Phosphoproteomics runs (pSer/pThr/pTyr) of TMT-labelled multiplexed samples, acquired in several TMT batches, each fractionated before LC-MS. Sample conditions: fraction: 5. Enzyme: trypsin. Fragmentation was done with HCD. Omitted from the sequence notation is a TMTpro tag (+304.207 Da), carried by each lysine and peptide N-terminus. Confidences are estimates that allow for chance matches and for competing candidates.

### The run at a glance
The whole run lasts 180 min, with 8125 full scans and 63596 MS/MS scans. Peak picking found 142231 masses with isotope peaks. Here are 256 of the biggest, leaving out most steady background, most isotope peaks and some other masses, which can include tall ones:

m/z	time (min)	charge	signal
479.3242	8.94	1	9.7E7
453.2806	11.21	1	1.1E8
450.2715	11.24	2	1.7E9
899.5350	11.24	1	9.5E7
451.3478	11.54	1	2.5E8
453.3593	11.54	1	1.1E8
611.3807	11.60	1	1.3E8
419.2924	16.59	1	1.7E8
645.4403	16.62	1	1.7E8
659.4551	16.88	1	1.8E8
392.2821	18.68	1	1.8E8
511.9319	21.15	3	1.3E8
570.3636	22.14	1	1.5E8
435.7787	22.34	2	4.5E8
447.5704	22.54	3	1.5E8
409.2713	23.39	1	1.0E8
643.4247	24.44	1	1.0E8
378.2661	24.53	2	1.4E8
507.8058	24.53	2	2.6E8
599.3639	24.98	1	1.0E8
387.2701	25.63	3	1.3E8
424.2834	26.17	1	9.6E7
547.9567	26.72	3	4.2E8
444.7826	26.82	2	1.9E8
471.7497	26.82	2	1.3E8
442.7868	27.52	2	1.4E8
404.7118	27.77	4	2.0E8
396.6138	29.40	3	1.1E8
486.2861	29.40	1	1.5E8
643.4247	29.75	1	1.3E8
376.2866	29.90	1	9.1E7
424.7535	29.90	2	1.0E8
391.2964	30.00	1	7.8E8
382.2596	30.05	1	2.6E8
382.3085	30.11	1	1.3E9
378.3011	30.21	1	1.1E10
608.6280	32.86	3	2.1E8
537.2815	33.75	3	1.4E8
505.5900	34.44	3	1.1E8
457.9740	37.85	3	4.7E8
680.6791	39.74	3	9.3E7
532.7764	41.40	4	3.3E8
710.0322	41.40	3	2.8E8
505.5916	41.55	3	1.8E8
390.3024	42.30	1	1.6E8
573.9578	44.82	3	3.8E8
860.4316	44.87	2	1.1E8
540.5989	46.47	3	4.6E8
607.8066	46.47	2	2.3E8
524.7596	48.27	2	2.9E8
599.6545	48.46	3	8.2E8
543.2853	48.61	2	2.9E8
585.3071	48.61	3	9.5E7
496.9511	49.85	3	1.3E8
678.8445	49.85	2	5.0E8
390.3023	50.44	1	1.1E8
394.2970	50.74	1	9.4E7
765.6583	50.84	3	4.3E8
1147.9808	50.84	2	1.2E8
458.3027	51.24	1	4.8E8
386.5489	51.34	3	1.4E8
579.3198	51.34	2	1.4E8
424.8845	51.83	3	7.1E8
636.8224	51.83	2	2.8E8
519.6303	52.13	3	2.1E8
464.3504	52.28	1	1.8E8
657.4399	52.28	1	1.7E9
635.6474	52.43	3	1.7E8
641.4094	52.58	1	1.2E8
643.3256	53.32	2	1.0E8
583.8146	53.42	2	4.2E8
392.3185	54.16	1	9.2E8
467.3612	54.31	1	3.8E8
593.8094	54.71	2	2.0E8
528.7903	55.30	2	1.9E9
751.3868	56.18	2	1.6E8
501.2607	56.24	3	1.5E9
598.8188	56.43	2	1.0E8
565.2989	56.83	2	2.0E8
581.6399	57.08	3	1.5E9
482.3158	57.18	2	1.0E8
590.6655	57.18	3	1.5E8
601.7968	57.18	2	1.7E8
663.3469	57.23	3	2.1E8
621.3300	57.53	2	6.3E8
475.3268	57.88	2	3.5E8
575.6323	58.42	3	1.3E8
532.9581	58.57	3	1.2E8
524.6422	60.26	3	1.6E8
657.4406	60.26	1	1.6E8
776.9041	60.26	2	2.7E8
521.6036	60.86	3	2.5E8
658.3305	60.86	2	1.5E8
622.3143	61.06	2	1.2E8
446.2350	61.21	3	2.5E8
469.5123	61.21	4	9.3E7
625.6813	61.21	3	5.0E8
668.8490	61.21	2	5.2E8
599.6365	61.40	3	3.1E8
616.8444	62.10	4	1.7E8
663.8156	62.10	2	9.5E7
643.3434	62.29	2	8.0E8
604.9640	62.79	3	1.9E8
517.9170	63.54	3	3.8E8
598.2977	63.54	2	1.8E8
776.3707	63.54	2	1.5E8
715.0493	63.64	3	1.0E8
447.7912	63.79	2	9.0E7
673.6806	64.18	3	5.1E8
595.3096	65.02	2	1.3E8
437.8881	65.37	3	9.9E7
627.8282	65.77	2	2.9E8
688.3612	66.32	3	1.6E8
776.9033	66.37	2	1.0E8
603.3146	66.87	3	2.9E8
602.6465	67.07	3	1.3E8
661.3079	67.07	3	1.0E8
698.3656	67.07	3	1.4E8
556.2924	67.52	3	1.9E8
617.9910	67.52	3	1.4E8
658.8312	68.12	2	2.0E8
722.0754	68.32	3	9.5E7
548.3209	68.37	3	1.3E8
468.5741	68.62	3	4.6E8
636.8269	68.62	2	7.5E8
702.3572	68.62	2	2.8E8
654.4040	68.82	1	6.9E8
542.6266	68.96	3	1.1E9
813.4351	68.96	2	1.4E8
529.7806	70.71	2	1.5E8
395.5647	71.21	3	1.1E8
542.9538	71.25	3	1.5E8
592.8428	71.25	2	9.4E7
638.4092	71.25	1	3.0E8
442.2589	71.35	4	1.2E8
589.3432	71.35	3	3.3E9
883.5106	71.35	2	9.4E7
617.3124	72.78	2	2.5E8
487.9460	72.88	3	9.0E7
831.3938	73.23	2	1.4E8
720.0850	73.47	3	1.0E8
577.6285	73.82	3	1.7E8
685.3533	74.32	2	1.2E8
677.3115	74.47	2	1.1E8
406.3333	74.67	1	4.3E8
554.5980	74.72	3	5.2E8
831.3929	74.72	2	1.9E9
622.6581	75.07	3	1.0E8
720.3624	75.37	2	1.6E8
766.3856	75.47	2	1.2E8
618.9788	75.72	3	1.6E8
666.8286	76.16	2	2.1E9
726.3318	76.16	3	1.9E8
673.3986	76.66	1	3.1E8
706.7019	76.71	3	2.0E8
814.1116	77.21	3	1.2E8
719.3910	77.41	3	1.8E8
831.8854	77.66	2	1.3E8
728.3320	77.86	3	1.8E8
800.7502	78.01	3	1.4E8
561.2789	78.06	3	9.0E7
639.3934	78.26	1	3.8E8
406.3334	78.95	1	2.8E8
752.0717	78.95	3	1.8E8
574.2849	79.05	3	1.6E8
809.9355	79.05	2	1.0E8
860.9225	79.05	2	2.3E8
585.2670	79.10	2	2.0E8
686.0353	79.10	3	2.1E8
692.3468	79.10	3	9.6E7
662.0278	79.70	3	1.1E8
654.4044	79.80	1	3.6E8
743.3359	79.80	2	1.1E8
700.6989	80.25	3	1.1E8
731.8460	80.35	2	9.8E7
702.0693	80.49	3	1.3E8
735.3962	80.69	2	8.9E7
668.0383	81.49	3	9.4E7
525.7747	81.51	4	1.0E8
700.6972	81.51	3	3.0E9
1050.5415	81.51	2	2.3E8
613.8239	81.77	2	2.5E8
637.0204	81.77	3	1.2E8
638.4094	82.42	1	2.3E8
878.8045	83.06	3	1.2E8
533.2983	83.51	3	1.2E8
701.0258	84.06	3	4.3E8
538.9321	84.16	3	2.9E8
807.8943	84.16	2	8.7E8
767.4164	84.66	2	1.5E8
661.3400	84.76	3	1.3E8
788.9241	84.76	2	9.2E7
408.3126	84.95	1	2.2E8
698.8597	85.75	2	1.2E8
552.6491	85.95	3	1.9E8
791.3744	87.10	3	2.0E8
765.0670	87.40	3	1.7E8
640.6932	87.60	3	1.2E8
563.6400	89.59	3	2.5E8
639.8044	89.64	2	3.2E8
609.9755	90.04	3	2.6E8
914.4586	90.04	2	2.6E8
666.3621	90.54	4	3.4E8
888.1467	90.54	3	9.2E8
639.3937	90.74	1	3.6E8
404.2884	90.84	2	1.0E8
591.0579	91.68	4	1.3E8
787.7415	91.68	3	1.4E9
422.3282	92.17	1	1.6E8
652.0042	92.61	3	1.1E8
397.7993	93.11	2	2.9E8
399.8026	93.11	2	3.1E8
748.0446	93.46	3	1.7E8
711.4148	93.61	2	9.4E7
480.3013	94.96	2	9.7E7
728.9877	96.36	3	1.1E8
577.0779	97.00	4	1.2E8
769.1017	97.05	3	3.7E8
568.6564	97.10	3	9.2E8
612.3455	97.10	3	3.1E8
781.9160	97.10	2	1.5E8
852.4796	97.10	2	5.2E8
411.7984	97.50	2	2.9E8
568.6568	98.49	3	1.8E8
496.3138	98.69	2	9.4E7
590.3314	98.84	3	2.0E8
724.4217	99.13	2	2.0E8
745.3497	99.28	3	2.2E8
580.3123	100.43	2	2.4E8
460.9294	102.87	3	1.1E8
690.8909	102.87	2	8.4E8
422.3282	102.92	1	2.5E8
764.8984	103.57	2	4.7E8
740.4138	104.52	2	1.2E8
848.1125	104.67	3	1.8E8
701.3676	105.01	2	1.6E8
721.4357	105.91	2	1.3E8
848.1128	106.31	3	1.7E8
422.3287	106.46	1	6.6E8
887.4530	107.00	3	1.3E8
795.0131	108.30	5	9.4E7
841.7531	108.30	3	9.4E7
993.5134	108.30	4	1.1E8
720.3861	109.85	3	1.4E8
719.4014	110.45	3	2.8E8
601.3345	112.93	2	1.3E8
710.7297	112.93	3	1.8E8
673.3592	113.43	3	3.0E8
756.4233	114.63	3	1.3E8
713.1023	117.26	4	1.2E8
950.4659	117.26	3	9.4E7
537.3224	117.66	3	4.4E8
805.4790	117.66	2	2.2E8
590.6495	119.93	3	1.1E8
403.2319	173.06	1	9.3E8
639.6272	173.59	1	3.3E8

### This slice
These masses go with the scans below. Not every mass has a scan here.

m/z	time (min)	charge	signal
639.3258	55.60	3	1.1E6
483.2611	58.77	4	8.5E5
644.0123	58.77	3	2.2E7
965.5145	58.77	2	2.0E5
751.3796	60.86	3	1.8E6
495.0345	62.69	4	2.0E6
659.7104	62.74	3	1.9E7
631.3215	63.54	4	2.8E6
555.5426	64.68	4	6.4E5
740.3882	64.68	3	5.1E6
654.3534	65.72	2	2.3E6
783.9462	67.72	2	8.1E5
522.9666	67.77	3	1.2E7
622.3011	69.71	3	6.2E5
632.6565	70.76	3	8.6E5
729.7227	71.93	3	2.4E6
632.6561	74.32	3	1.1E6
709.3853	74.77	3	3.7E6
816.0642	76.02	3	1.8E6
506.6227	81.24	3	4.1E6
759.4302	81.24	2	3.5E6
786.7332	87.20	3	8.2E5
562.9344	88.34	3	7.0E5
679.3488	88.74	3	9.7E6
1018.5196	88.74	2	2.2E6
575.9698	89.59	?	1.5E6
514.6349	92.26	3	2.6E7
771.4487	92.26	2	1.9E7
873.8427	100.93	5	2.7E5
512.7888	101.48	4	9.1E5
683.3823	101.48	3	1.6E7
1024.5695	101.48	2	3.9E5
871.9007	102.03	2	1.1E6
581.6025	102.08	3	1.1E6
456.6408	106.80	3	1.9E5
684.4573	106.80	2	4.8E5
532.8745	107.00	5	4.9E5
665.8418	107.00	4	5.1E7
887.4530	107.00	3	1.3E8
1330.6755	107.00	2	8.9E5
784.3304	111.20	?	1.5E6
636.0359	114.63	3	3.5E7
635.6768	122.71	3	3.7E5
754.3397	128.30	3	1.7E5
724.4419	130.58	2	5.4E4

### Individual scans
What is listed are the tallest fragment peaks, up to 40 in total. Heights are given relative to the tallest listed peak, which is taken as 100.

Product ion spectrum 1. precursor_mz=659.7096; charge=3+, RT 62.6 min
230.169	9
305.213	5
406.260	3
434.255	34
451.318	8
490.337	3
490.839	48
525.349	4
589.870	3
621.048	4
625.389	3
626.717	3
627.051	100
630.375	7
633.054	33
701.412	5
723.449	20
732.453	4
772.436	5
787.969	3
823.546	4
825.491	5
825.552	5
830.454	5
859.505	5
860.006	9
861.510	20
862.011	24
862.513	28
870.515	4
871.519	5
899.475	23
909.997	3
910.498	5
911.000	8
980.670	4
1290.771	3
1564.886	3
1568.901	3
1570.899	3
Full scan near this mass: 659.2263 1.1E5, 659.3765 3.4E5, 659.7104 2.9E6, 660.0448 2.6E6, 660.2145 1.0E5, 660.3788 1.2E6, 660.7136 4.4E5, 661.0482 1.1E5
Proposed peptide: EPVAES(ph)PKK
Estimated confidence: very high, 99%
Identified fragments:
m/z 451.32: y1 +K
m/z 980.67: y3 +PK
m/z 490.84: y3++
m/z 772.44: y8++
m/z 434.26: b1 +E
m/z 630.38: b3 +PV
m/z 701.41: b4 +A
m/z 830.45: b5 +E
m/z 525.35: y4-H3PO4++
m/z 589.87: y5-H3PO4++
m/z 625.39: y6-H3PO4++
m/z 723.45: y8-H3PO4++
m/z 899.48: b6-H3PO4
m/z 406.26: a1
m/z 627.05: parent-H3PO4+++
m/z 305.21: tag ion

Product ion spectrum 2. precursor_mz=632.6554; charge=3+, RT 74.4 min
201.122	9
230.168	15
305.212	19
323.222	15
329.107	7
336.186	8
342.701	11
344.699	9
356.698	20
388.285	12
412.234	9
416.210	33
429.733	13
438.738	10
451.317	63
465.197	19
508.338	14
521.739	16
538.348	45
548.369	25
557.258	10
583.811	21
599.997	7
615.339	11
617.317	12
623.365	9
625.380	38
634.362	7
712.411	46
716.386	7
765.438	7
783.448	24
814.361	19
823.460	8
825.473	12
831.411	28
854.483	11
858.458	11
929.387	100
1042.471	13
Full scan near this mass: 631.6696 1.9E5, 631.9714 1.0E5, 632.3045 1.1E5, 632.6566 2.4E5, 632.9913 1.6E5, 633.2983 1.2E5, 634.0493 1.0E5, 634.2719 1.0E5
Proposed peptide: ES(ph)NVDIAASSSK
Estimated confidence: high, 95%
Identified fragments:
m/z 451.32: y1 +K
m/z 538.35: y2 +S
m/z 625.38: y3 +S
m/z 712.41: y4 +S
m/z 783.45: y5 +A
m/z 854.48: y6 +A
m/z 814.36: b4
m/z 929.39: b5 +D
m/z 1042.47: b6 +I
m/z 765.44: y5-H2O
m/z 617.32: b3-H3PO4
m/z 716.39: b4-H3PO4
m/z 831.41: b5-H3PO4
m/z 600.00: parent-H3PO4+++
m/z 305.21: tag ion

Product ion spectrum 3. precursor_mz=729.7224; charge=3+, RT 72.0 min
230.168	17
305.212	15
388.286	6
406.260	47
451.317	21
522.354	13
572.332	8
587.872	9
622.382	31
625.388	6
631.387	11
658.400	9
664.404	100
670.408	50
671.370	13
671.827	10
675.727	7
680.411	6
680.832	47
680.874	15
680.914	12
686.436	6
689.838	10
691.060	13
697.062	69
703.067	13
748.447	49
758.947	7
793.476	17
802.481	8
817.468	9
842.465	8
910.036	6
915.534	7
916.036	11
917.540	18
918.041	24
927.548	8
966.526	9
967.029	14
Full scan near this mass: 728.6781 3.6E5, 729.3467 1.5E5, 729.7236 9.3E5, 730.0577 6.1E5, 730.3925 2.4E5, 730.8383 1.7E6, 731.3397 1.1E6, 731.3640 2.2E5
Proposed peptide: TPS(ph)VAKS(ph)PEAK
Estimated confidence: high, 95%
Identified fragments:
m/z 451.32: y1 +K
m/z 522.35: y2 +A
m/z 748.45: y4 +PE
m/z 406.26: b1 +T
m/z 817.47: y5-H3PO4
m/z 625.39: y6-H3PO4++
m/z 842.47: y10-H3PO4++
m/z 572.33: b3-H3PO4
m/z 587.87: b6-H3PO4++
m/z 671.37: b7-H3PO4++
m/z 697.06: parent-H3PO4+++
m/z 305.21: tag ion

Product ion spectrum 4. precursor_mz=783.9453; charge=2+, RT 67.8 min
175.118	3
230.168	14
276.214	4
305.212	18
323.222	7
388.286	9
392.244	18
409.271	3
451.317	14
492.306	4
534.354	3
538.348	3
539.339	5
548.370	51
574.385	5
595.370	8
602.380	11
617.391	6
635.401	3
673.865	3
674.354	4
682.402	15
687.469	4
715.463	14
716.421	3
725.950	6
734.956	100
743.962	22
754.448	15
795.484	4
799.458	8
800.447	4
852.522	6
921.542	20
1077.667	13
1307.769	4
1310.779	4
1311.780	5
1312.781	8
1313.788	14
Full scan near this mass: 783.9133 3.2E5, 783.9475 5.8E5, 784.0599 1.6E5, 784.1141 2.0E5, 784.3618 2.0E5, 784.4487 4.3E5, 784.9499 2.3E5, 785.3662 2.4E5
Proposed peptide: SPIIHS(ph)PK
Estimated confidence: very high, 99%
Identified fragments:
m/z 451.32: y1 +K
m/z 548.37: y2 +P
m/z 392.24: b1 +S
m/z 602.38: b3 +PI
m/z 715.46: b4 +I
m/z 852.52: b5 +H
m/z 617.39: y3-H3PO4
m/z 754.45: y4-H3PO4
m/z 1077.67: y7-H3PO4
m/z 539.34: y7-H3PO4++
m/z 921.54: b6-H3PO4
m/z 574.39: a3
m/z 687.47: a4
m/z 734.96: parent-H3PO4++
m/z 305.21: tag ion

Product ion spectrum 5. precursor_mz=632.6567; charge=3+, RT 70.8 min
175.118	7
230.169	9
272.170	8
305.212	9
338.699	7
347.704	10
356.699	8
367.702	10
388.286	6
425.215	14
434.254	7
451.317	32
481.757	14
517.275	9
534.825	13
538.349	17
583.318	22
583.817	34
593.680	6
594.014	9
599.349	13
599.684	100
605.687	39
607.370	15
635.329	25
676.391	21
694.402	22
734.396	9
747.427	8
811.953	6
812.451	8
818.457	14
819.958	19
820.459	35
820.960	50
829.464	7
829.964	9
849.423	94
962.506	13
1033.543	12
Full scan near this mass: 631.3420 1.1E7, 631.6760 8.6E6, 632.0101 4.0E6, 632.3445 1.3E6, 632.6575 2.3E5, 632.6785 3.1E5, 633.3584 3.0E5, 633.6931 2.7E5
Proposed peptide: ESNVDIAASS(ph)SK
Estimated confidence: moderate, 80%
Could also be: ESNVDIAAS(ph)SSK, very low, 15%
The fragments leave the site open.
Identified fragments (first sequence):
m/z 451.32: y1 +K
m/z 538.35: y2 +S
m/z 434.25: b1 +E
m/z 635.33: b3 +SN
m/z 734.40: b4 +V
m/z 849.42: b5 +D
m/z 962.51: b6 +I
m/z 1033.54: b7 +A
m/z 607.37: y3-H3PO4
m/z 694.40: y4-H3PO4
m/z 347.70: y4-H3PO4++
m/z 305.21: tag ion

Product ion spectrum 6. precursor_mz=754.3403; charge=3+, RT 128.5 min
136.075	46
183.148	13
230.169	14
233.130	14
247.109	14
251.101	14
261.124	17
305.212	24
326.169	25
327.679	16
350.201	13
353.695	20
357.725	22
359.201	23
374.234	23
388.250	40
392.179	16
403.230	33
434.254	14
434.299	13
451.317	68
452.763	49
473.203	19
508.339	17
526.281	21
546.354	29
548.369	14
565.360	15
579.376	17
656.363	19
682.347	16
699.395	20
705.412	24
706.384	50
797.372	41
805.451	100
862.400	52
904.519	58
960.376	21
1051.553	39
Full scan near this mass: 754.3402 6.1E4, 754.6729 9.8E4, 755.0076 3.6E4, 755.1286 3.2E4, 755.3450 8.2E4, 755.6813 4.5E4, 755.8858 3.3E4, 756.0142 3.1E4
Proposed peptide: T(ph)PVDYIDLPYSSS(ph)PSR
Estimated confidence: very low, 25%
Could also be: T(ph)PVDYIDLPYS(ph)SSPSR, very low, 15%; T(ph)PVDYIDLPYSS(ph)SPSR, very low, 10%
The fragments leave the site open.
Identified fragments (first sequence):
m/z 359.20: y3 +PSR
m/z 960.38: y8
m/z 682.35: b3 +T(ph)PV
m/z 797.37: b4 +D
m/z 862.40: y8-H3PO4
m/z 699.40: b4-H3PO4
m/z 136.08: Imm-Y
m/z 305.21: tag ion

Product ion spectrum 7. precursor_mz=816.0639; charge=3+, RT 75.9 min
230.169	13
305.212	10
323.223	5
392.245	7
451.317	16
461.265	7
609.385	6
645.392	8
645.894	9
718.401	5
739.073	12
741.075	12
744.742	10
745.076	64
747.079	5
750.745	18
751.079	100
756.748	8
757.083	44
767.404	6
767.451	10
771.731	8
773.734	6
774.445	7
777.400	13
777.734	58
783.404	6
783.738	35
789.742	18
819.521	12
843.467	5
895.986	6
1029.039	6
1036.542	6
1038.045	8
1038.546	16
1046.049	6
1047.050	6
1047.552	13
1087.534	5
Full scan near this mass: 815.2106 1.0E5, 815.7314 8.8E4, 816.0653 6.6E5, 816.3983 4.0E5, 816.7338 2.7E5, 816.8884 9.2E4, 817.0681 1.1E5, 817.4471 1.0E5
Proposed peptide: SS(ph)SS(ph)SQESLNRPLSAK
Estimated confidence: very low, 20%
Could also be: SS(ph)S(ph)SSQESLNRPLSAK, very low, 15%; SS(ph)SSS(ph)QESLNRPLSAK, very low, 15%; SSS(ph)S(ph)SQESLNRPLSAK, very low, 10%
The fragments leave the site open.
Identified fragments (first sequence):
m/z 451.32: y1 +K
m/z 609.39: y3 +SA
m/z 819.52: y5 +PL
m/z 645.39: y9++
m/z 392.25: b1 +S
m/z 461.27: b2-H3PO4
m/z 783.40: parent-H3PO4+++
m/z 305.21: tag ion
m/z 645.89: y9++ isotope

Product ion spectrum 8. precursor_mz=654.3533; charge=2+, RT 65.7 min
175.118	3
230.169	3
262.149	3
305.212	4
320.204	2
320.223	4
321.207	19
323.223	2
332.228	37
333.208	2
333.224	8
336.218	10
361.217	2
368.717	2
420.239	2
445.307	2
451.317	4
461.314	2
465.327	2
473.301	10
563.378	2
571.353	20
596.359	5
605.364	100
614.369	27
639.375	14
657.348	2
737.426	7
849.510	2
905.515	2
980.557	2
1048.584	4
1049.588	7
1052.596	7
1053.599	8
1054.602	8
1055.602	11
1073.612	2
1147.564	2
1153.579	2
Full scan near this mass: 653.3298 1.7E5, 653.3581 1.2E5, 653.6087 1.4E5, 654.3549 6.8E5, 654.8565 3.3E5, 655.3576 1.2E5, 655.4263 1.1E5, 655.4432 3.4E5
Proposed peptide: PAPS(ph)PIVSR
Estimated confidence: very high, 99%
Identified fragments:
m/z 175.12: y1 +R
m/z 262.15: y2 +S
m/z 361.22: y3 +V
m/z 571.35: y5 +PI
m/z 473.30: b2 +PA
m/z 737.43: y7-H3PO4
m/z 639.38: b4-H3PO4
m/z 849.51: b6-H3PO4
m/z 445.31: a2
m/z 605.36: parent-H3PO4++
m/z 305.21: tag ion

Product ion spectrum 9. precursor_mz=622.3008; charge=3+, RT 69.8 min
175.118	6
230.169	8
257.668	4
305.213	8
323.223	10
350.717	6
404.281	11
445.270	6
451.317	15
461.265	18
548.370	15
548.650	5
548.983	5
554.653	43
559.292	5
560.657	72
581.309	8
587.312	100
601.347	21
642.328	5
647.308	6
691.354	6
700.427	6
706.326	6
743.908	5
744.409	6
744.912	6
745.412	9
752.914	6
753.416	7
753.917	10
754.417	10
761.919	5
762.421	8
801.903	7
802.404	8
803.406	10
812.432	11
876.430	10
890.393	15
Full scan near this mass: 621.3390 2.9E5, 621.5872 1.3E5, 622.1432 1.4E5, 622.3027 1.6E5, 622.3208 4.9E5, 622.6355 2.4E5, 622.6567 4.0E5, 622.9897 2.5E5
Proposed peptide: VY(ph)ENVGLM(ox)QQQR
Estimated confidence: high, 85%
Identified fragments:
m/z 175.12: y1 +R
m/z 559.29: y4 +QQQ
m/z 706.33: y5 +M(ox)
m/z 876.43: y7 +GL
m/z 404.28: b1 +V
m/z 647.31: b2 +Y(ph)
m/z 890.39: b4 +EN
m/z 642.33: y5-CH4SO
m/z 812.43: y7-CH4SO
m/z 305.21: tag ion

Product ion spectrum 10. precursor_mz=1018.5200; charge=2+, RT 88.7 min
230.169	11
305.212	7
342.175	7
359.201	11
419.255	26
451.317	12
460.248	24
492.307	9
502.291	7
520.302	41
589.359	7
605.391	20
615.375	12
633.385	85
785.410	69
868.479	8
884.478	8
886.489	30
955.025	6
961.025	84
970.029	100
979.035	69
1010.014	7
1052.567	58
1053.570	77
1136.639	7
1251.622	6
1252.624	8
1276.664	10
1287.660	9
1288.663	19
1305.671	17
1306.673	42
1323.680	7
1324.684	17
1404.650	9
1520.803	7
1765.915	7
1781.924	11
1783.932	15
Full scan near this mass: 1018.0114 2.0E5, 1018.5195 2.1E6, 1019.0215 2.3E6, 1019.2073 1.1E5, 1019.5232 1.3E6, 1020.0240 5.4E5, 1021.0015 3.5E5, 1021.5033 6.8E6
Proposed peptide: NTLPSS(ph)PAVPVETPSR
Estimated confidence: moderate, 80%
Could also be: NTLPS(ph)SPAVPVETPSR, very low, 15%
The fragments leave the site open.
Identified fragments (first sequence):
m/z 359.20: y3 +PSR
m/z 460.25: y4 +T
m/z 785.41: y7 +PVE
m/z 884.48: y8 +V
m/z 1052.57: y10 +PA
m/z 419.26: b1 +N
m/z 520.30: b2 +T
m/z 633.39: b3 +L
m/z 1251.62: b9
m/z 342.18: y3-NH3
m/z 1305.67: y13-H3PO4
m/z 502.29: b2-H2O
m/z 615.38: b3-H2O
m/z 886.49: b6-H3PO4
m/z 492.31: a2
m/z 605.39: a3
m/z 305.21: tag ion
m/z 1252.62: b9 isotope

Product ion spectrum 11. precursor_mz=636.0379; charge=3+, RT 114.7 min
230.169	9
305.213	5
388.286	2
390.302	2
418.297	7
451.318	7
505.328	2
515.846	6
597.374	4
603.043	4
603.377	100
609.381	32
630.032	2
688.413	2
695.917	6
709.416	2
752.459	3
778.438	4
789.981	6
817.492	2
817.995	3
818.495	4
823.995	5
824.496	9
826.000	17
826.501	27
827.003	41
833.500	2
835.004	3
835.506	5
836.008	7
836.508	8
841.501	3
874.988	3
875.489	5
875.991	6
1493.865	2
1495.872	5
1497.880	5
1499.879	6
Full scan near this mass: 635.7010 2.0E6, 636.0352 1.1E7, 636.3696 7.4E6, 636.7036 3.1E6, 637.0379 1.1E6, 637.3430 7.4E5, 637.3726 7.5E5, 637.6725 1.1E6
Proposed peptide: LSGFS(ph)FKK
Estimated confidence: moderate, 75%
Identified fragments:
m/z 451.32: y1 +K
m/z 515.85: y3++ +FK
m/z 418.30: b1 +L
m/z 505.33: b2 +S
m/z 709.42: b4 +GF
m/z 695.92: y7-H3PO4++
m/z 778.44: b5-H3PO4
m/z 390.30: a1
m/z 603.38: parent-H3PO4+++
m/z 630.03: parent-H2O+++
m/z 305.21: tag ion

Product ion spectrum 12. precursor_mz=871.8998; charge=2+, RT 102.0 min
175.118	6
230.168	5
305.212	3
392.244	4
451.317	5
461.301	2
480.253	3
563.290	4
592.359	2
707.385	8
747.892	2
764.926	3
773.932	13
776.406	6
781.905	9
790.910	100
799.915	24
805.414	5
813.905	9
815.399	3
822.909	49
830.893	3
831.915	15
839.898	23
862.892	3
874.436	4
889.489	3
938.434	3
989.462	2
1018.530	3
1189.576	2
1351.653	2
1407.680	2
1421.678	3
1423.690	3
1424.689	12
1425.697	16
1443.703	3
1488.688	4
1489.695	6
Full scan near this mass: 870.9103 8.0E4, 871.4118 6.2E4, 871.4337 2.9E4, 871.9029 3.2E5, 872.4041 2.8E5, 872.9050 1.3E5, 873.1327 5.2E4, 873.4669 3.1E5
Proposed peptide: SSLDS(ph)IEM(ox)AYAR
Estimated confidence: very high, 98%
Identified fragments:
m/z 175.12: y1 +R
m/z 480.25: y4 +AYA
m/z 392.24: b1 +S
m/z 592.36: b3 +SL
m/z 707.39: b4 +D
m/z 563.29: y5-CH4SO
m/z 805.41: y7-CH4SO
m/z 938.43: y8-H3PO4
m/z 776.41: b5-H3PO4
m/z 889.49: b6-H3PO4
m/z 1018.53: b7-H3PO4
m/z 822.91: parent-H3PO4++
m/z 839.90: parent-CH4SO++
m/z 862.89: parent-H2O++
m/z 305.21: tag ion

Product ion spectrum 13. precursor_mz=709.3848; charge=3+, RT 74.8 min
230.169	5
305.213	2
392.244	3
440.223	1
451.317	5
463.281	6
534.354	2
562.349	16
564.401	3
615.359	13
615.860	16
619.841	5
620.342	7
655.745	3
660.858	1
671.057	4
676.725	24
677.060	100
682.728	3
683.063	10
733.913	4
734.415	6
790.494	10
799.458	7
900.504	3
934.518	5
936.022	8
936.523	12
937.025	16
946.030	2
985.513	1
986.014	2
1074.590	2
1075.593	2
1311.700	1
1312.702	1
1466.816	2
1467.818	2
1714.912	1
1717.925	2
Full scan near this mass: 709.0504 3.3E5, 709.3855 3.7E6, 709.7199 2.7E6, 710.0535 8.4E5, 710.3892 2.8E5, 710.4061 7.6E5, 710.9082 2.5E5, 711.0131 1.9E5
Proposed peptide: SAVPAS(ph)PARDPELK
Estimated confidence: very high, 98%
Identified fragments:
m/z 451.32: y1 +K
m/z 564.40: y2 +L
m/z 790.49: y4 +PE
m/z 615.36: y8++
m/z 392.24: b1 +S
m/z 463.28: b2 +A
m/z 562.35: b3 +V
m/z 1466.82: y11-H3PO4
m/z 733.91: y11-H3PO4++
m/z 799.46: b6-H3PO4
m/z 619.84: b10-H3PO4++
m/z 534.35: a3
m/z 676.73: parent-H3PO4+++
m/z 440.22: int. PARD
m/z 305.21: tag ion
m/z 615.86: y8++ isotope
m/z 620.34: b10-H3PO4++ isotope
m/z 734.42: y11-H3PO4++ isotope
m/z 1467.82: y11-H3PO4 isotope

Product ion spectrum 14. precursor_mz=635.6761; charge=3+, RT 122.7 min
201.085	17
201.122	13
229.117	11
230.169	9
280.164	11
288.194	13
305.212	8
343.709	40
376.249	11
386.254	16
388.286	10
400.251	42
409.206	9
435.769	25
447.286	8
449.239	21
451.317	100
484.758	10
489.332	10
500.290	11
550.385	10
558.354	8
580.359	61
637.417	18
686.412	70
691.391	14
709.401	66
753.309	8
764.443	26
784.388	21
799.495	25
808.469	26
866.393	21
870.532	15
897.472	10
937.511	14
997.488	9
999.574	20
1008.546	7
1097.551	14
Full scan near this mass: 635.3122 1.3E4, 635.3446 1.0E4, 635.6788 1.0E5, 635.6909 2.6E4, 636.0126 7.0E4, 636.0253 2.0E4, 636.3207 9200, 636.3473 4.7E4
Proposed peptide: ALS(ph)QLAEVEEK
Estimated confidence: very high, 99%
Identified fragments:
m/z 451.32: y1 +K
m/z 580.36: y2 +E
m/z 709.40: y3 +E
m/z 808.47: y4 +V
m/z 937.51: y5 +E
m/z 1008.55: y6 +A
m/z 376.25: b1 +A
m/z 489.33: b2 +L
m/z 784.39: b4 +S(ph)Q
m/z 897.47: b5 +L
m/z 1097.55: b7 +AE
m/z 691.39: y3-H2O
m/z 558.35: b3-H3PO4
m/z 686.41: b4-H3PO4
m/z 799.50: b5-H3PO4
m/z 870.53: b6-H3PO4
m/z 999.57: b7-H3PO4
m/z 201.09: int. AE
m/z 201.12: int. EV-CO
m/z 229.12: int. EV
m/z 305.21: tag ion

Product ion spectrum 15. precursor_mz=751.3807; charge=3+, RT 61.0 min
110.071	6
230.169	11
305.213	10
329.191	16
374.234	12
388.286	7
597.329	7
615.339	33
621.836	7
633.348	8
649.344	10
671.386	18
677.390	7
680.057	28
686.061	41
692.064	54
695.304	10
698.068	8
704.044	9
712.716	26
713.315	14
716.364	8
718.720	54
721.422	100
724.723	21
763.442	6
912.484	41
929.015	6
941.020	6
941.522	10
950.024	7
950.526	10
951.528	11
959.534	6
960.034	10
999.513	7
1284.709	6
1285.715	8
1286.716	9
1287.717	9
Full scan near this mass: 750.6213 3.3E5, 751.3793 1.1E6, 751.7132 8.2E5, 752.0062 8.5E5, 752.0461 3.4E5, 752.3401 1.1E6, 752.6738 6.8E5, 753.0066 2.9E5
Proposed peptide: S(ph)GTT(ph)PKPVTNATPGR
Estimated confidence: low, 50%
Could also be: S(ph)GT(ph)TPKPVTNATPGR, very low, 10%; SGT(ph)T(ph)PKPVTNATPGR, very low, 5%
The fragments leave the site open.
Identified fragments (first sequence):
m/z 329.19: y3 +PGR
m/z 716.36: y7
m/z 912.48: y9 +PV
m/z 721.42: y11++ +PK
m/z 713.32: b4-H3PO4
m/z 621.84: b6-H3PO4++
m/z 718.72: parent-H3PO4+++
m/z 305.21: tag ion

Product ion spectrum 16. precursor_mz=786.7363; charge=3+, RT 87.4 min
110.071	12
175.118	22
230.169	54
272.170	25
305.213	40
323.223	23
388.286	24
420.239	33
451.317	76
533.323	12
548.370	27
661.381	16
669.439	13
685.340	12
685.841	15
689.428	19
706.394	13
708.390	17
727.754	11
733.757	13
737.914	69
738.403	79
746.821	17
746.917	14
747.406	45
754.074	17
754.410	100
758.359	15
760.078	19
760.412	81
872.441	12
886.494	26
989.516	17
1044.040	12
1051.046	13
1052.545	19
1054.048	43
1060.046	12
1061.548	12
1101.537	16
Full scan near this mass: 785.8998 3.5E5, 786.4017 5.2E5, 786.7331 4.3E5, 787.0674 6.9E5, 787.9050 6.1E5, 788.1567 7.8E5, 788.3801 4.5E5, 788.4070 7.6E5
Proposed peptide: DINNIDY(ph)Y(ph)KK
Estimated confidence: very low, 35%
Identified fragments:
m/z 451.32: y1 +K
m/z 685.34: y4++ +Y(ph)Y(ph)K
m/z 420.24: b1 +D
m/z 533.32: b2 +I
m/z 989.52: b6
m/z 754.07: parent-H3PO4+++
m/z 305.21: tag ion
m/z 685.84: y4++ isotope

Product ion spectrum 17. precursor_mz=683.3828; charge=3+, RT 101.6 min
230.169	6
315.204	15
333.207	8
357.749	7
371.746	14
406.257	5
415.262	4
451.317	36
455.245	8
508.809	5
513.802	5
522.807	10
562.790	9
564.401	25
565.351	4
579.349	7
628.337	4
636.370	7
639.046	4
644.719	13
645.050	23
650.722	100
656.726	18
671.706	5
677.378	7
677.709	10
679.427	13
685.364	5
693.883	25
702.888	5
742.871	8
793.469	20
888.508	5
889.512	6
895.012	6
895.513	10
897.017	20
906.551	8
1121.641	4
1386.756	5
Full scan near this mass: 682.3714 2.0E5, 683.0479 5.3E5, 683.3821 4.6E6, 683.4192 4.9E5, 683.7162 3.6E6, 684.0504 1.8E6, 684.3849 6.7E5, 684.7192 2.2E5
Proposed peptide: RVS(ph)LSSQLNDIK
Estimated confidence: very high, 98%
Identified fragments:
m/z 451.32: y1 +K
m/z 564.40: y2 +I
m/z 679.43: y3 +D
m/z 793.47: y4 +N
m/z 906.55: y5 +L
m/z 1121.64: y7 +SQ
m/z 628.34: b8++
m/z 685.36: b9++ +N
m/z 742.87: b10++ +D
m/z 508.81: y6-H2O++
m/z 315.20: b3-H3PO4++
m/z 371.75: b4-H3PO4++
m/z 415.26: b5-H3PO4++
m/z 455.25: b5-H2O++
m/z 522.81: b7-H3PO4++
m/z 562.79: b7-H2O++
m/z 579.35: b8-H3PO4++
m/z 636.37: b9-H3PO4++
m/z 1386.76: b10-H3PO4
m/z 693.88: b10-H3PO4++
m/z 650.72: parent-H3PO4+++
m/z 677.38: parent-H2O+++
m/z 677.71: parent-NH3+++

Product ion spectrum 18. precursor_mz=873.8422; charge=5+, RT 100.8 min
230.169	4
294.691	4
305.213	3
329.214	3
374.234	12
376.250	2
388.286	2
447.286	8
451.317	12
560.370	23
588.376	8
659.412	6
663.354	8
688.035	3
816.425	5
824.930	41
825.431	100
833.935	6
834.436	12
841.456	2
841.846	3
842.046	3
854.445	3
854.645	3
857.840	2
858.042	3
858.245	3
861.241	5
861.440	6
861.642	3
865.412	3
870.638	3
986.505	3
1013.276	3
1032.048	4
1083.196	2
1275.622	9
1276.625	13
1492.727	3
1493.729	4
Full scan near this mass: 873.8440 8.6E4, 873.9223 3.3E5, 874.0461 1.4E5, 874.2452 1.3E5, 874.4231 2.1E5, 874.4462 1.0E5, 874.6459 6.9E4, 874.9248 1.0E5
Proposed peptide: AAIPPPVYEEPDRPRS(ph)PTGPSNSFLANM(ox)GGTVAHK
Estimated confidence: very low, 25%
Could also be: AAIPPPVY(ph)EEPDRPRSPTGPSNSFLANM(ox)GGTVAHK, very low, 10%; AAIPPPVYEEPDRPRSPTGPSNS(ph)FLANM(ox)GGTVAHK, very low, 5%; AAIPPPVYEEPDRPRSPTGPS(ph)NSFLANM(ox)GGTVAHK, very low, 5%
The fragments leave the site open.
Identified fragments (first sequence):
m/z 451.32: y1 +K
m/z 588.38: y2 +H
m/z 294.69: y2++
m/z 659.41: y3 +A
m/z 376.25: b1 +A
m/z 447.29: b2 +A
m/z 560.37: b3 +I
m/z 305.21: tag ion

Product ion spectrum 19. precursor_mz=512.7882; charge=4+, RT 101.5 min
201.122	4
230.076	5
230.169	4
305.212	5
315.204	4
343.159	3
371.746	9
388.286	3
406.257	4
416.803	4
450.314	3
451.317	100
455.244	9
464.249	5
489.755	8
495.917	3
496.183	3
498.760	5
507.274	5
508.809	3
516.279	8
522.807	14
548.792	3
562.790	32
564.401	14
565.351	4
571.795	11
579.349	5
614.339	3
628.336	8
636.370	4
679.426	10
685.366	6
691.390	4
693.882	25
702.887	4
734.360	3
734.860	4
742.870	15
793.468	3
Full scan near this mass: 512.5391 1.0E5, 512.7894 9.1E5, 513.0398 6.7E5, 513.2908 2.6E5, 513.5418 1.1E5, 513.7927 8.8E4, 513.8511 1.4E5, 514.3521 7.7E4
Same neutral mass as scan 17, in a different charge state and at about the same time. Shared peaks include that scan's b8++, b10++, y1, y2, y3 and y4.
Proposed peptide: RVS(ph)LSSQLNDIK
Estimated confidence: high, 95%
Identified fragments:
m/z 451.32: y1 +K
m/z 564.40: y2 +I
m/z 679.43: y3 +D
m/z 793.47: y4 +N
m/z 464.25: b5++
m/z 571.80: b7++ +SQ
m/z 628.34: b8++ +L
m/z 742.87: b10++ +ND
m/z 315.20: b3-H3PO4++
m/z 371.75: b4-H3PO4++
m/z 455.24: b5-H2O++
m/z 498.76: b6-H2O++
m/z 522.81: b7-H3PO4++
m/z 562.79: b7-H2O++
m/z 579.35: b8-H3PO4++
m/z 636.37: b9-H3PO4++
m/z 693.88: b10-H3PO4++
m/z 734.36: b10-NH3++
m/z 201.12: int. LS
m/z 230.08: int. ND
m/z 343.16: int. LND
m/z 305.21: tag ion
m/z 734.86: b10-NH3++ isotope

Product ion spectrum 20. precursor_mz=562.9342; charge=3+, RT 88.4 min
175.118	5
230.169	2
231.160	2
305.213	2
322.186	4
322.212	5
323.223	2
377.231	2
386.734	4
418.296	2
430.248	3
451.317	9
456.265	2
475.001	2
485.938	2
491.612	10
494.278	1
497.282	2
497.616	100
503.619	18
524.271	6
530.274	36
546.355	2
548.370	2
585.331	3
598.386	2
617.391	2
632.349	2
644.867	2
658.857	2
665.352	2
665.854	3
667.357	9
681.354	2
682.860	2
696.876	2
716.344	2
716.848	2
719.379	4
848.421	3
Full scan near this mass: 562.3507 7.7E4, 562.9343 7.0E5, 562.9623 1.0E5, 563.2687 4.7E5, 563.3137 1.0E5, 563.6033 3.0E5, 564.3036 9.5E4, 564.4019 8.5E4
Proposed peptide: RLS(ph)ESQLS(ph)FR
Estimated confidence: high, 95%
Identified fragments:
m/z 175.12: y1 +R
m/z 322.19: y2 +F
m/z 231.16: b1++ +R
m/z 632.35: y5-H3PO4
m/z 719.38: y6-H3PO4
m/z 848.42: y7-H3PO4
m/z 322.21: b3-H3PO4++
m/z 386.73: b4-H3PO4++
m/z 430.25: b5-H3PO4++
m/z 494.28: b6-H3PO4++
m/z 530.27: parent-H3PO4+++
m/z 305.21: tag ion

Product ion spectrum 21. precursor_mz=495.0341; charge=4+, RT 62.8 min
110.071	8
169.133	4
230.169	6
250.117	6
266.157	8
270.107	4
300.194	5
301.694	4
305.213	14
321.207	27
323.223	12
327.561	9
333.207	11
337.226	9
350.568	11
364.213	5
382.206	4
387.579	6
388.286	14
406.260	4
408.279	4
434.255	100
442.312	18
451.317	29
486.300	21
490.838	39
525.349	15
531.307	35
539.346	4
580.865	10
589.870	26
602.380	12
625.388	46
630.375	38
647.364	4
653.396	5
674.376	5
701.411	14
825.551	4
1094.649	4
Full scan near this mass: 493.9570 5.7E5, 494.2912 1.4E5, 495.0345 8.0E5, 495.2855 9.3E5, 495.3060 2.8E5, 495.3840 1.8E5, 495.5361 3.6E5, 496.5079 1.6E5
Same neutral mass as scan 1, at another charge and at about the same time. Shared peaks include that scan's b1, b3, b4, y1 and y3++.
Proposed peptide: EPVAES(ph)PKK
Estimated confidence: very high, 99%
Identified fragments:
m/z 451.32: y1 +K
m/z 442.31: y2++ +K
m/z 490.84: y3++ +P
m/z 327.56: y3+++
m/z 674.38: y6++ +AES(ph)
m/z 434.26: b1 +E
m/z 531.31: b2 +P
m/z 630.38: b3 +V
m/z 701.41: b4 +A
m/z 525.35: y4-H3PO4++
m/z 589.87: y5-H3PO4++
m/z 625.39: y6-H3PO4++
m/z 406.26: a1
m/z 602.38: a3
m/z 305.21: tag ion

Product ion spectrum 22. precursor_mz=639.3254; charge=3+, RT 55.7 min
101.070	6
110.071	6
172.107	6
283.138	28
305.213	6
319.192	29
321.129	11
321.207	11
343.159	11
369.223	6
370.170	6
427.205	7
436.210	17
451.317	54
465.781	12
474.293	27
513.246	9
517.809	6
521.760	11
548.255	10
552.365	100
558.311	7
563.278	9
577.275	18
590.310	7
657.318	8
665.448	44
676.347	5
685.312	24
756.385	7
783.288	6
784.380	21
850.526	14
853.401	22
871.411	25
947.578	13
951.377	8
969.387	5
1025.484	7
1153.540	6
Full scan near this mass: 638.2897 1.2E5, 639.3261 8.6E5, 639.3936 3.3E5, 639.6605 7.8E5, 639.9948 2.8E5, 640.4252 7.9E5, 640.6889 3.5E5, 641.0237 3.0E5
Proposed peptide: none found

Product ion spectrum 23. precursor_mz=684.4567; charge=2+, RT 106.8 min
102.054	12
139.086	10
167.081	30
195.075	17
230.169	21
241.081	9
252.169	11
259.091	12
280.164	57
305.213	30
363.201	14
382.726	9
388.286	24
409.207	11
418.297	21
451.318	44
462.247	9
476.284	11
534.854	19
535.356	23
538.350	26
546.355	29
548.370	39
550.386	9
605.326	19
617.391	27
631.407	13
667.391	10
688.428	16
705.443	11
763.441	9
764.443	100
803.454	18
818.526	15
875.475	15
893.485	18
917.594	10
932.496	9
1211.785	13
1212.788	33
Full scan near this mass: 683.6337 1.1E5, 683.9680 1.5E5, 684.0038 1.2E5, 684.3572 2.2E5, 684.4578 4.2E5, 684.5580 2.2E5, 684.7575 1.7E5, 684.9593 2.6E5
Proposed peptide: SVTLLVK
Estimated confidence: high, 90%
Identified fragments:
m/z 451.32: y1 +K
m/z 550.39: y2 +V
m/z 705.44: b4
m/z 818.53: b5 +L
m/z 917.59: b6 +V
m/z 305.21: tag ion

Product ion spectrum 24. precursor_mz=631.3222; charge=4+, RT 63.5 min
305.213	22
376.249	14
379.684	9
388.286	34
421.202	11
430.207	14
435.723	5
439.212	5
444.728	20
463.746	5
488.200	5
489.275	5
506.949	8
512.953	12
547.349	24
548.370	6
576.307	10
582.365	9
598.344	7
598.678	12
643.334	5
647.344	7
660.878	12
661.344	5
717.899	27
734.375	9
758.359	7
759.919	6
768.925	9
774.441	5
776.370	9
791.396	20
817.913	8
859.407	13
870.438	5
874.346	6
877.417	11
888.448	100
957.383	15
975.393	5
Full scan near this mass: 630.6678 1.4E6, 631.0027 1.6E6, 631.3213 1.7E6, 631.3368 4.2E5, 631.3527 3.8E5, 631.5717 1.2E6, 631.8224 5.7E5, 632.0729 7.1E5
Proposed peptide: ASS(ph)EDTLNKPGSASSGVAR
Estimated confidence: low, 55%
Could also be: AS(ph)SEDTLNKPGSASSGVAR, low, 45%
The fragments leave the site open.
Identified fragments (first sequence):
m/z 489.28: y5
m/z 576.31: y6 +S
m/z 647.34: y7 +A
m/z 734.38: y8 +S
m/z 791.40: y9 +G
m/z 888.45: y10 +P
m/z 444.73: y10++
m/z 660.88: y11++ +K
m/z 717.90: y12++ +N
m/z 774.44: y13++ +L
m/z 376.25: b1 +A
m/z 874.35: b5
m/z 975.39: b6 +T
m/z 817.91: b9++ +LNK
m/z 870.44: y10-H2O
m/z 435.72: y10-H2O++
m/z 661.34: b4-H3PO4
m/z 776.37: b5-H3PO4
m/z 877.42: b6-H3PO4
m/z 957.38: b6-H2O
m/z 768.93: b9-H3PO4++
m/z 547.35: int. NK
m/z 305.21: tag ion

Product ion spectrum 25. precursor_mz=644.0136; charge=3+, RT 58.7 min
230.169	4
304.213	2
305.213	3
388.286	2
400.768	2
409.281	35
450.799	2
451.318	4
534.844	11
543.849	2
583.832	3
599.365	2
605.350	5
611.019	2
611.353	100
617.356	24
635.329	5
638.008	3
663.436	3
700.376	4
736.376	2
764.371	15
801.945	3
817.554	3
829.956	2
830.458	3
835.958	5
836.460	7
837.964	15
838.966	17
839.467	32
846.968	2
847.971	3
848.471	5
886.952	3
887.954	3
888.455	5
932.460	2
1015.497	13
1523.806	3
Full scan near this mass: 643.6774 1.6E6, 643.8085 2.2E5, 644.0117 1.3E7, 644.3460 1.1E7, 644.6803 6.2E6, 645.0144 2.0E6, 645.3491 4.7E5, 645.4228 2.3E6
Proposed peptide: GSGEEPAT(ph)PLRK
Estimated confidence: very high, 99%
Identified fragments:
m/z 451.32: y1 +K
m/z 304.21: y2++ +R
m/z 817.55: y4 +PL
m/z 409.28: y4++
m/z 583.83: y7++ +PAT(ph)
m/z 635.33: b4
m/z 764.37: b5 +E
m/z 932.46: b7 +PA
m/z 400.77: y4-NH3++
m/z 450.80: y5-H3PO4++
m/z 534.84: y7-H3PO4++
m/z 599.37: y8-H3PO4++
m/z 1015.50: b8-H3PO4
m/z 736.38: a5
m/z 611.35: parent-H3PO4+++
m/z 638.01: parent-H2O+++
m/z 305.21: tag ion

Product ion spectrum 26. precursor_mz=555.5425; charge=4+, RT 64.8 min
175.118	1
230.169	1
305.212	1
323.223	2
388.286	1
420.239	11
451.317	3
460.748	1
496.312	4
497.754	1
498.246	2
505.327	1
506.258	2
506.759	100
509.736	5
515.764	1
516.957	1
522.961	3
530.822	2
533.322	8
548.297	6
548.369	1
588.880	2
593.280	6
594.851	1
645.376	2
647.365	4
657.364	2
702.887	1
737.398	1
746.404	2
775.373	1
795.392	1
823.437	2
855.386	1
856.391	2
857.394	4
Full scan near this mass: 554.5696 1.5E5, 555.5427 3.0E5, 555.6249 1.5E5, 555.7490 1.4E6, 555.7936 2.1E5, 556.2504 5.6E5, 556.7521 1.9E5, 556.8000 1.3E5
Proposed peptide: DIPSDTQS(ph)PVSTKR
Estimated confidence: high, 95%
Identified fragments:
m/z 175.12: y1 +R
m/z 496.31: y6++
m/z 795.39: y11++
m/z 420.24: b1 +D
m/z 533.32: b2 +I
m/z 530.82: y7-H3PO4++
m/z 594.85: y8-H3PO4++
m/z 645.38: y9-H3PO4++
m/z 702.89: y10-H3PO4++
m/z 746.40: y11-H3PO4++
m/z 505.33: a2
m/z 305.21: tag ion

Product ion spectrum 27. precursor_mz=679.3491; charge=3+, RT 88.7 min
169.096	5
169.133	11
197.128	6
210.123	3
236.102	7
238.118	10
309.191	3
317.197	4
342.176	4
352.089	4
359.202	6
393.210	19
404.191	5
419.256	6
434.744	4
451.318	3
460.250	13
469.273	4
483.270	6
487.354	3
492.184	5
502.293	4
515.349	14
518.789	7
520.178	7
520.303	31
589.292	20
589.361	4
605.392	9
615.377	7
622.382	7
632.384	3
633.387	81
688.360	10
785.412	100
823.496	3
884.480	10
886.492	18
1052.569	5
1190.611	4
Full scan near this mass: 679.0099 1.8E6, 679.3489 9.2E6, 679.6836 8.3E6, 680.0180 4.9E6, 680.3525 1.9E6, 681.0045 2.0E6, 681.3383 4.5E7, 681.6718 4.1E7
Proposed peptide: NTLPSS(ph)PAVPVETPSR
Estimated confidence: moderate, 80%
Could also be: NTLPS(ph)SPAVPVETPSR, very low, 20%
The fragments leave the site open.
Identified fragments (first sequence):
m/z 359.20: y3 +PSR
m/z 460.25: y4 +T
m/z 589.29: y5 +E
m/z 688.36: y6 +V
m/z 785.41: y7 +P
m/z 393.21: y7++
m/z 884.48: y8 +V
m/z 1052.57: y10 +PA
m/z 419.26: b1 +N
m/z 520.30: b2 +T
m/z 633.39: b3 +L
m/z 342.18: y3-NH3
m/z 502.29: b2-H2O
m/z 615.38: b3-H2O
m/z 886.49: b6-H3PO4
m/z 605.39: a3
m/z 169.10: int. PA
m/z 169.13: int. VP-CO
m/z 197.13: int. VP
m/z 352.09: int. PSS(ph)
m/z 520.18: int. PSS(ph)PA

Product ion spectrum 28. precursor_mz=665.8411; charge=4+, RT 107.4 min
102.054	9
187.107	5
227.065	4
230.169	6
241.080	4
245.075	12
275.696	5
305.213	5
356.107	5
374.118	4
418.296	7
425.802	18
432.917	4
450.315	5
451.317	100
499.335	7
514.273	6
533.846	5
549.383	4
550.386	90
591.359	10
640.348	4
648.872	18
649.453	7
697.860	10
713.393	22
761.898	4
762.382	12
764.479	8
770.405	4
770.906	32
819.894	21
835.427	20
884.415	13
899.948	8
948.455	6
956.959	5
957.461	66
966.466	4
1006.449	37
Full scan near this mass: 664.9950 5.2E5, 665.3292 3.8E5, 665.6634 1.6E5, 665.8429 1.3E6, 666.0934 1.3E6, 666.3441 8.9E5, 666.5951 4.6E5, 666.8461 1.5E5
Proposed peptide: LKFS(ph)DDEDEEDVVK
Estimated confidence: very high, 99%
Identified fragments:
m/z 451.32: y1 +K
m/z 550.39: y2 +V
m/z 275.70: y2++
m/z 649.45: y3 +V
m/z 764.48: y4 +D
m/z 418.30: b1 +L
m/z 425.80: b2++ +K
m/z 499.34: b3++ +F
m/z 640.35: b5++ +S(ph)D
m/z 697.86: b6++ +D
m/z 762.38: b7++ +E
m/z 819.89: b8++ +D
m/z 884.42: b9++ +E
m/z 1006.45: b11++ +ED
m/z 533.85: b4-H3PO4++
m/z 591.36: b5-H3PO4++
m/z 648.87: b6-H3PO4++
m/z 713.39: b7-H3PO4++
m/z 770.91: b8-H3PO4++
m/z 835.43: b9-H3PO4++
m/z 899.95: b10-H3PO4++
m/z 957.46: b11-H3PO4++
m/z 227.07: int. DE-H2O
m/z 245.08: int. DE
m/z 356.11: int. EDE-H2O
m/z 374.12: int. EDE
m/z 102.05: Imm-E
m/z 305.21: tag ion

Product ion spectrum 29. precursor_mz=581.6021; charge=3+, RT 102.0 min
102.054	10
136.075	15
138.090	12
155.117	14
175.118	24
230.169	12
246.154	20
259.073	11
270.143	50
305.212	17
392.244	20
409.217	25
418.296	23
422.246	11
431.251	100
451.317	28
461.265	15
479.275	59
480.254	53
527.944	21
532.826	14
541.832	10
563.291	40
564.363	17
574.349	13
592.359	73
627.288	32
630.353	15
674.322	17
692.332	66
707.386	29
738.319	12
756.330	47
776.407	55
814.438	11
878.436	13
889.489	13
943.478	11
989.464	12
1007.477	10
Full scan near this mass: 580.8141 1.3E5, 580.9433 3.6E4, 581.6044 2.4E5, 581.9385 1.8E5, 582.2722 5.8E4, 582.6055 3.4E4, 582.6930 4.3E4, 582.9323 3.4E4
The same neutral mass as scan 12, at another charge and at about the same time. Shared peaks include scan 12's b1, b3, b4, y1 and y4.
Proposed peptide: SSLDS(ph)IEM(ox)AYAR
Estimated confidence: very high, 99%
Identified fragments:
m/z 175.12: y1 +R
m/z 246.15: y2 +A
m/z 409.22: y3 +Y
m/z 480.25: y4 +A
m/z 627.29: y5 +M(ox)
m/z 756.33: y6 +E
m/z 392.24: b1 +S
m/z 479.28: b2 +S
m/z 592.36: b3 +L
m/z 707.39: b4 +D
m/z 563.29: y5-CH4SO
m/z 692.33: y6-CH4SO
m/z 738.32: y6-H2O
m/z 461.27: b2-H2O
m/z 574.35: b3-H2O
m/z 776.41: b5-H3PO4
m/z 889.49: b6-H3PO4
m/z 564.36: a3
m/z 102.05: Imm-E
m/z 136.08: Imm-Y
m/z 305.21: tag ion

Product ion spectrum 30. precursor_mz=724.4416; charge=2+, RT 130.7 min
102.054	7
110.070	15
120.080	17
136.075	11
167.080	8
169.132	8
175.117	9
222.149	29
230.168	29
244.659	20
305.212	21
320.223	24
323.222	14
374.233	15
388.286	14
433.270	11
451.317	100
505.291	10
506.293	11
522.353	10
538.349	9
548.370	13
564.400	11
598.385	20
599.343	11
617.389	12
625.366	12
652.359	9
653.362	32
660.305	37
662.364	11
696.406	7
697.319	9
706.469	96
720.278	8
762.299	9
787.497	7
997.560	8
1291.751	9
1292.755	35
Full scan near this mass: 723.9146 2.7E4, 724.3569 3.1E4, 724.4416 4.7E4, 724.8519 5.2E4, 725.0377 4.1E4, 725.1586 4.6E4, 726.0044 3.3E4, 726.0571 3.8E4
Proposed peptide: unidentified

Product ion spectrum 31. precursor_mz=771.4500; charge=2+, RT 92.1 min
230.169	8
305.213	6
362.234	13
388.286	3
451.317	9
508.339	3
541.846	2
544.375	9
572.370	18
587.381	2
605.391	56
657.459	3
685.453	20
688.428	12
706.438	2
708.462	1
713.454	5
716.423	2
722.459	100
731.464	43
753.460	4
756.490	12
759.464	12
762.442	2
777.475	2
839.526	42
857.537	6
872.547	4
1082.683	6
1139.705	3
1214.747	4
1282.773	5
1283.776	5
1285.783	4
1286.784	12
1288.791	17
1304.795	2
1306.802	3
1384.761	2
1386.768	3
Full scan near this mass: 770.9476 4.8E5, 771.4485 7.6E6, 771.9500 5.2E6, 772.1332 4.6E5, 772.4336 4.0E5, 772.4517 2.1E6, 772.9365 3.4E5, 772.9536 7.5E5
Proposed peptide: GPILAT(ph)PGK
Estimated confidence: very high, 99%
Identified fragments:
m/z 451.32: y1 +K
m/z 508.34: y2 +G
m/z 605.39: y3 +P
m/z 362.23: b1 +G
m/z 572.37: b3 +PI
m/z 685.45: b4 +L
m/z 756.49: b5 +A
m/z 587.38: y3-H2O
m/z 688.43: y4-H3PO4
m/z 759.46: y5-H3PO4
m/z 872.55: y6-H3PO4
m/z 1082.68: y8-H3PO4
m/z 541.85: y8-H3PO4++
m/z 839.53: b6-H3PO4
m/z 544.38: a3
m/z 657.46: a4
m/z 722.46: parent-H3PO4++
m/z 762.44: parent-H2O++
m/z 305.21: tag ion

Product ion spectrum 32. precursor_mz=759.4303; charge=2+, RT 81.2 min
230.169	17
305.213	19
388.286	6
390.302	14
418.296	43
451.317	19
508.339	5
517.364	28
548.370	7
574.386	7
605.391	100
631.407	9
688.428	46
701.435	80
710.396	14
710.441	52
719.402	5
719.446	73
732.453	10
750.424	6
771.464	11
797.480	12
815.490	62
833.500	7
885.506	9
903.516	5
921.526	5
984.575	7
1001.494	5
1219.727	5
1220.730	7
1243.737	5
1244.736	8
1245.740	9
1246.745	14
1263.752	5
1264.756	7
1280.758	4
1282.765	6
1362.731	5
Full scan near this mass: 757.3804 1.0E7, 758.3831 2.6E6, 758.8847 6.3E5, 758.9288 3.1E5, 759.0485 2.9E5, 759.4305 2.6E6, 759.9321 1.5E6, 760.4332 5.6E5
Proposed peptide: LVGGTT(ph)PGK
Estimated confidence: very high, 99%
Identified fragments:
m/z 451.32: y1 +K
m/z 508.34: y2 +G
m/z 605.39: y3 +P
m/z 1001.49: y7
m/z 418.30: b1 +L
m/z 517.36: b2 +V
m/z 574.39: b3 +G
m/z 631.41: b4 +G
m/z 732.45: b5 +T
m/z 688.43: y4-H3PO4
m/z 903.52: y7-H3PO4
m/z 815.49: b6-H3PO4
m/z 390.30: a1
m/z 710.44: parent-H3PO4++
m/z 750.42: parent-H2O++
m/z 305.21: tag ion

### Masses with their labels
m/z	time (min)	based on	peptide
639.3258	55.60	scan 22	unknown
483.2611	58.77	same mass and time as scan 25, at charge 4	GSGEEPAT(ph)PLRK
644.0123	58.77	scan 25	GSGEEPAT(ph)PLRK
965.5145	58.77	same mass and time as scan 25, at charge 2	GSGEEPAT(ph)PLRK
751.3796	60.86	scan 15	S(ph)GTT(ph)PKPVTNATPGR (uncertain)
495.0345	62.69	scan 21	EPVAES(ph)PKK
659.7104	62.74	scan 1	EPVAES(ph)PKK
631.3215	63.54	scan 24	ASS(ph)EDTLNKPGSASSGVAR (site uncertain)
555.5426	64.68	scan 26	DIPSDTQS(ph)PVSTKR
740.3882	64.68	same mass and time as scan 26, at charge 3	DIPSDTQS(ph)PVSTKR
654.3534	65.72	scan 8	PAPS(ph)PIVSR
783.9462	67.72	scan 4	SPIIHS(ph)PK
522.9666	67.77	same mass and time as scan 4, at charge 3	SPIIHS(ph)PK
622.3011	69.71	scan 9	VY(ph)ENVGLM(ox)QQQR
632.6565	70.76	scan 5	ESNVDIAASS(ph)SK (site uncertain)
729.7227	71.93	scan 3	TPS(ph)VAKS(ph)PEAK
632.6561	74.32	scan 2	ES(ph)NVDIAASSSK
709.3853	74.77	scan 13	SAVPAS(ph)PARDPELK
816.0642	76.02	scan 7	SS(ph)SS(ph)SQESLNRPLSAK (only a guess)
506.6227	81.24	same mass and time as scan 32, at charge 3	LVGGTT(ph)PGK
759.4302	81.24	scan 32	LVGGTT(ph)PGK
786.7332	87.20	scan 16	DINNIDY(ph)Y(ph)KK (only a guess)
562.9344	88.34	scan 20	RLS(ph)ESQLS(ph)FR
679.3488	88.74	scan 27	NTLPSS(ph)PAVPVETPSR (site uncertain)
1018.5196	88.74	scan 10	NTLPSS(ph)PAVPVETPSR (site uncertain)
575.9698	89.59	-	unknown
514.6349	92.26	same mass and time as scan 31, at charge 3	GPILAT(ph)PGK
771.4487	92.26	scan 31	GPILAT(ph)PGK
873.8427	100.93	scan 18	AAIPPPVYEEPDRPRS(ph)PTGPSNSFLANM(ox)GGTVAHK (only a guess)
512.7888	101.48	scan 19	RVS(ph)LSSQLNDIK
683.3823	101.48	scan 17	RVS(ph)LSSQLNDIK
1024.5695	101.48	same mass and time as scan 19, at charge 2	RVS(ph)LSSQLNDIK
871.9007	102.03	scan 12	SSLDS(ph)IEM(ox)AYAR
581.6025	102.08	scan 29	SSLDS(ph)IEM(ox)AYAR
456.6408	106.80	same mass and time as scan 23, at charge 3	SVTLLVK
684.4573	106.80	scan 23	SVTLLVK
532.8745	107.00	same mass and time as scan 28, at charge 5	LKFS(ph)DDEDEEDVVK
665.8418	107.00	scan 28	LKFS(ph)DDEDEEDVVK
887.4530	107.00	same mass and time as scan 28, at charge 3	LKFS(ph)DDEDEEDVVK
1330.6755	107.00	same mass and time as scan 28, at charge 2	LKFS(ph)DDEDEEDVVK
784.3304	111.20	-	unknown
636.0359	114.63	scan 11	LSGFS(ph)FKK (uncertain)
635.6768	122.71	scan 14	ALS(ph)QLAEVEEK
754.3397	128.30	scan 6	T(ph)PVDYIDLPYSSS(ph)PSR (only a guess)
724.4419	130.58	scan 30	unknown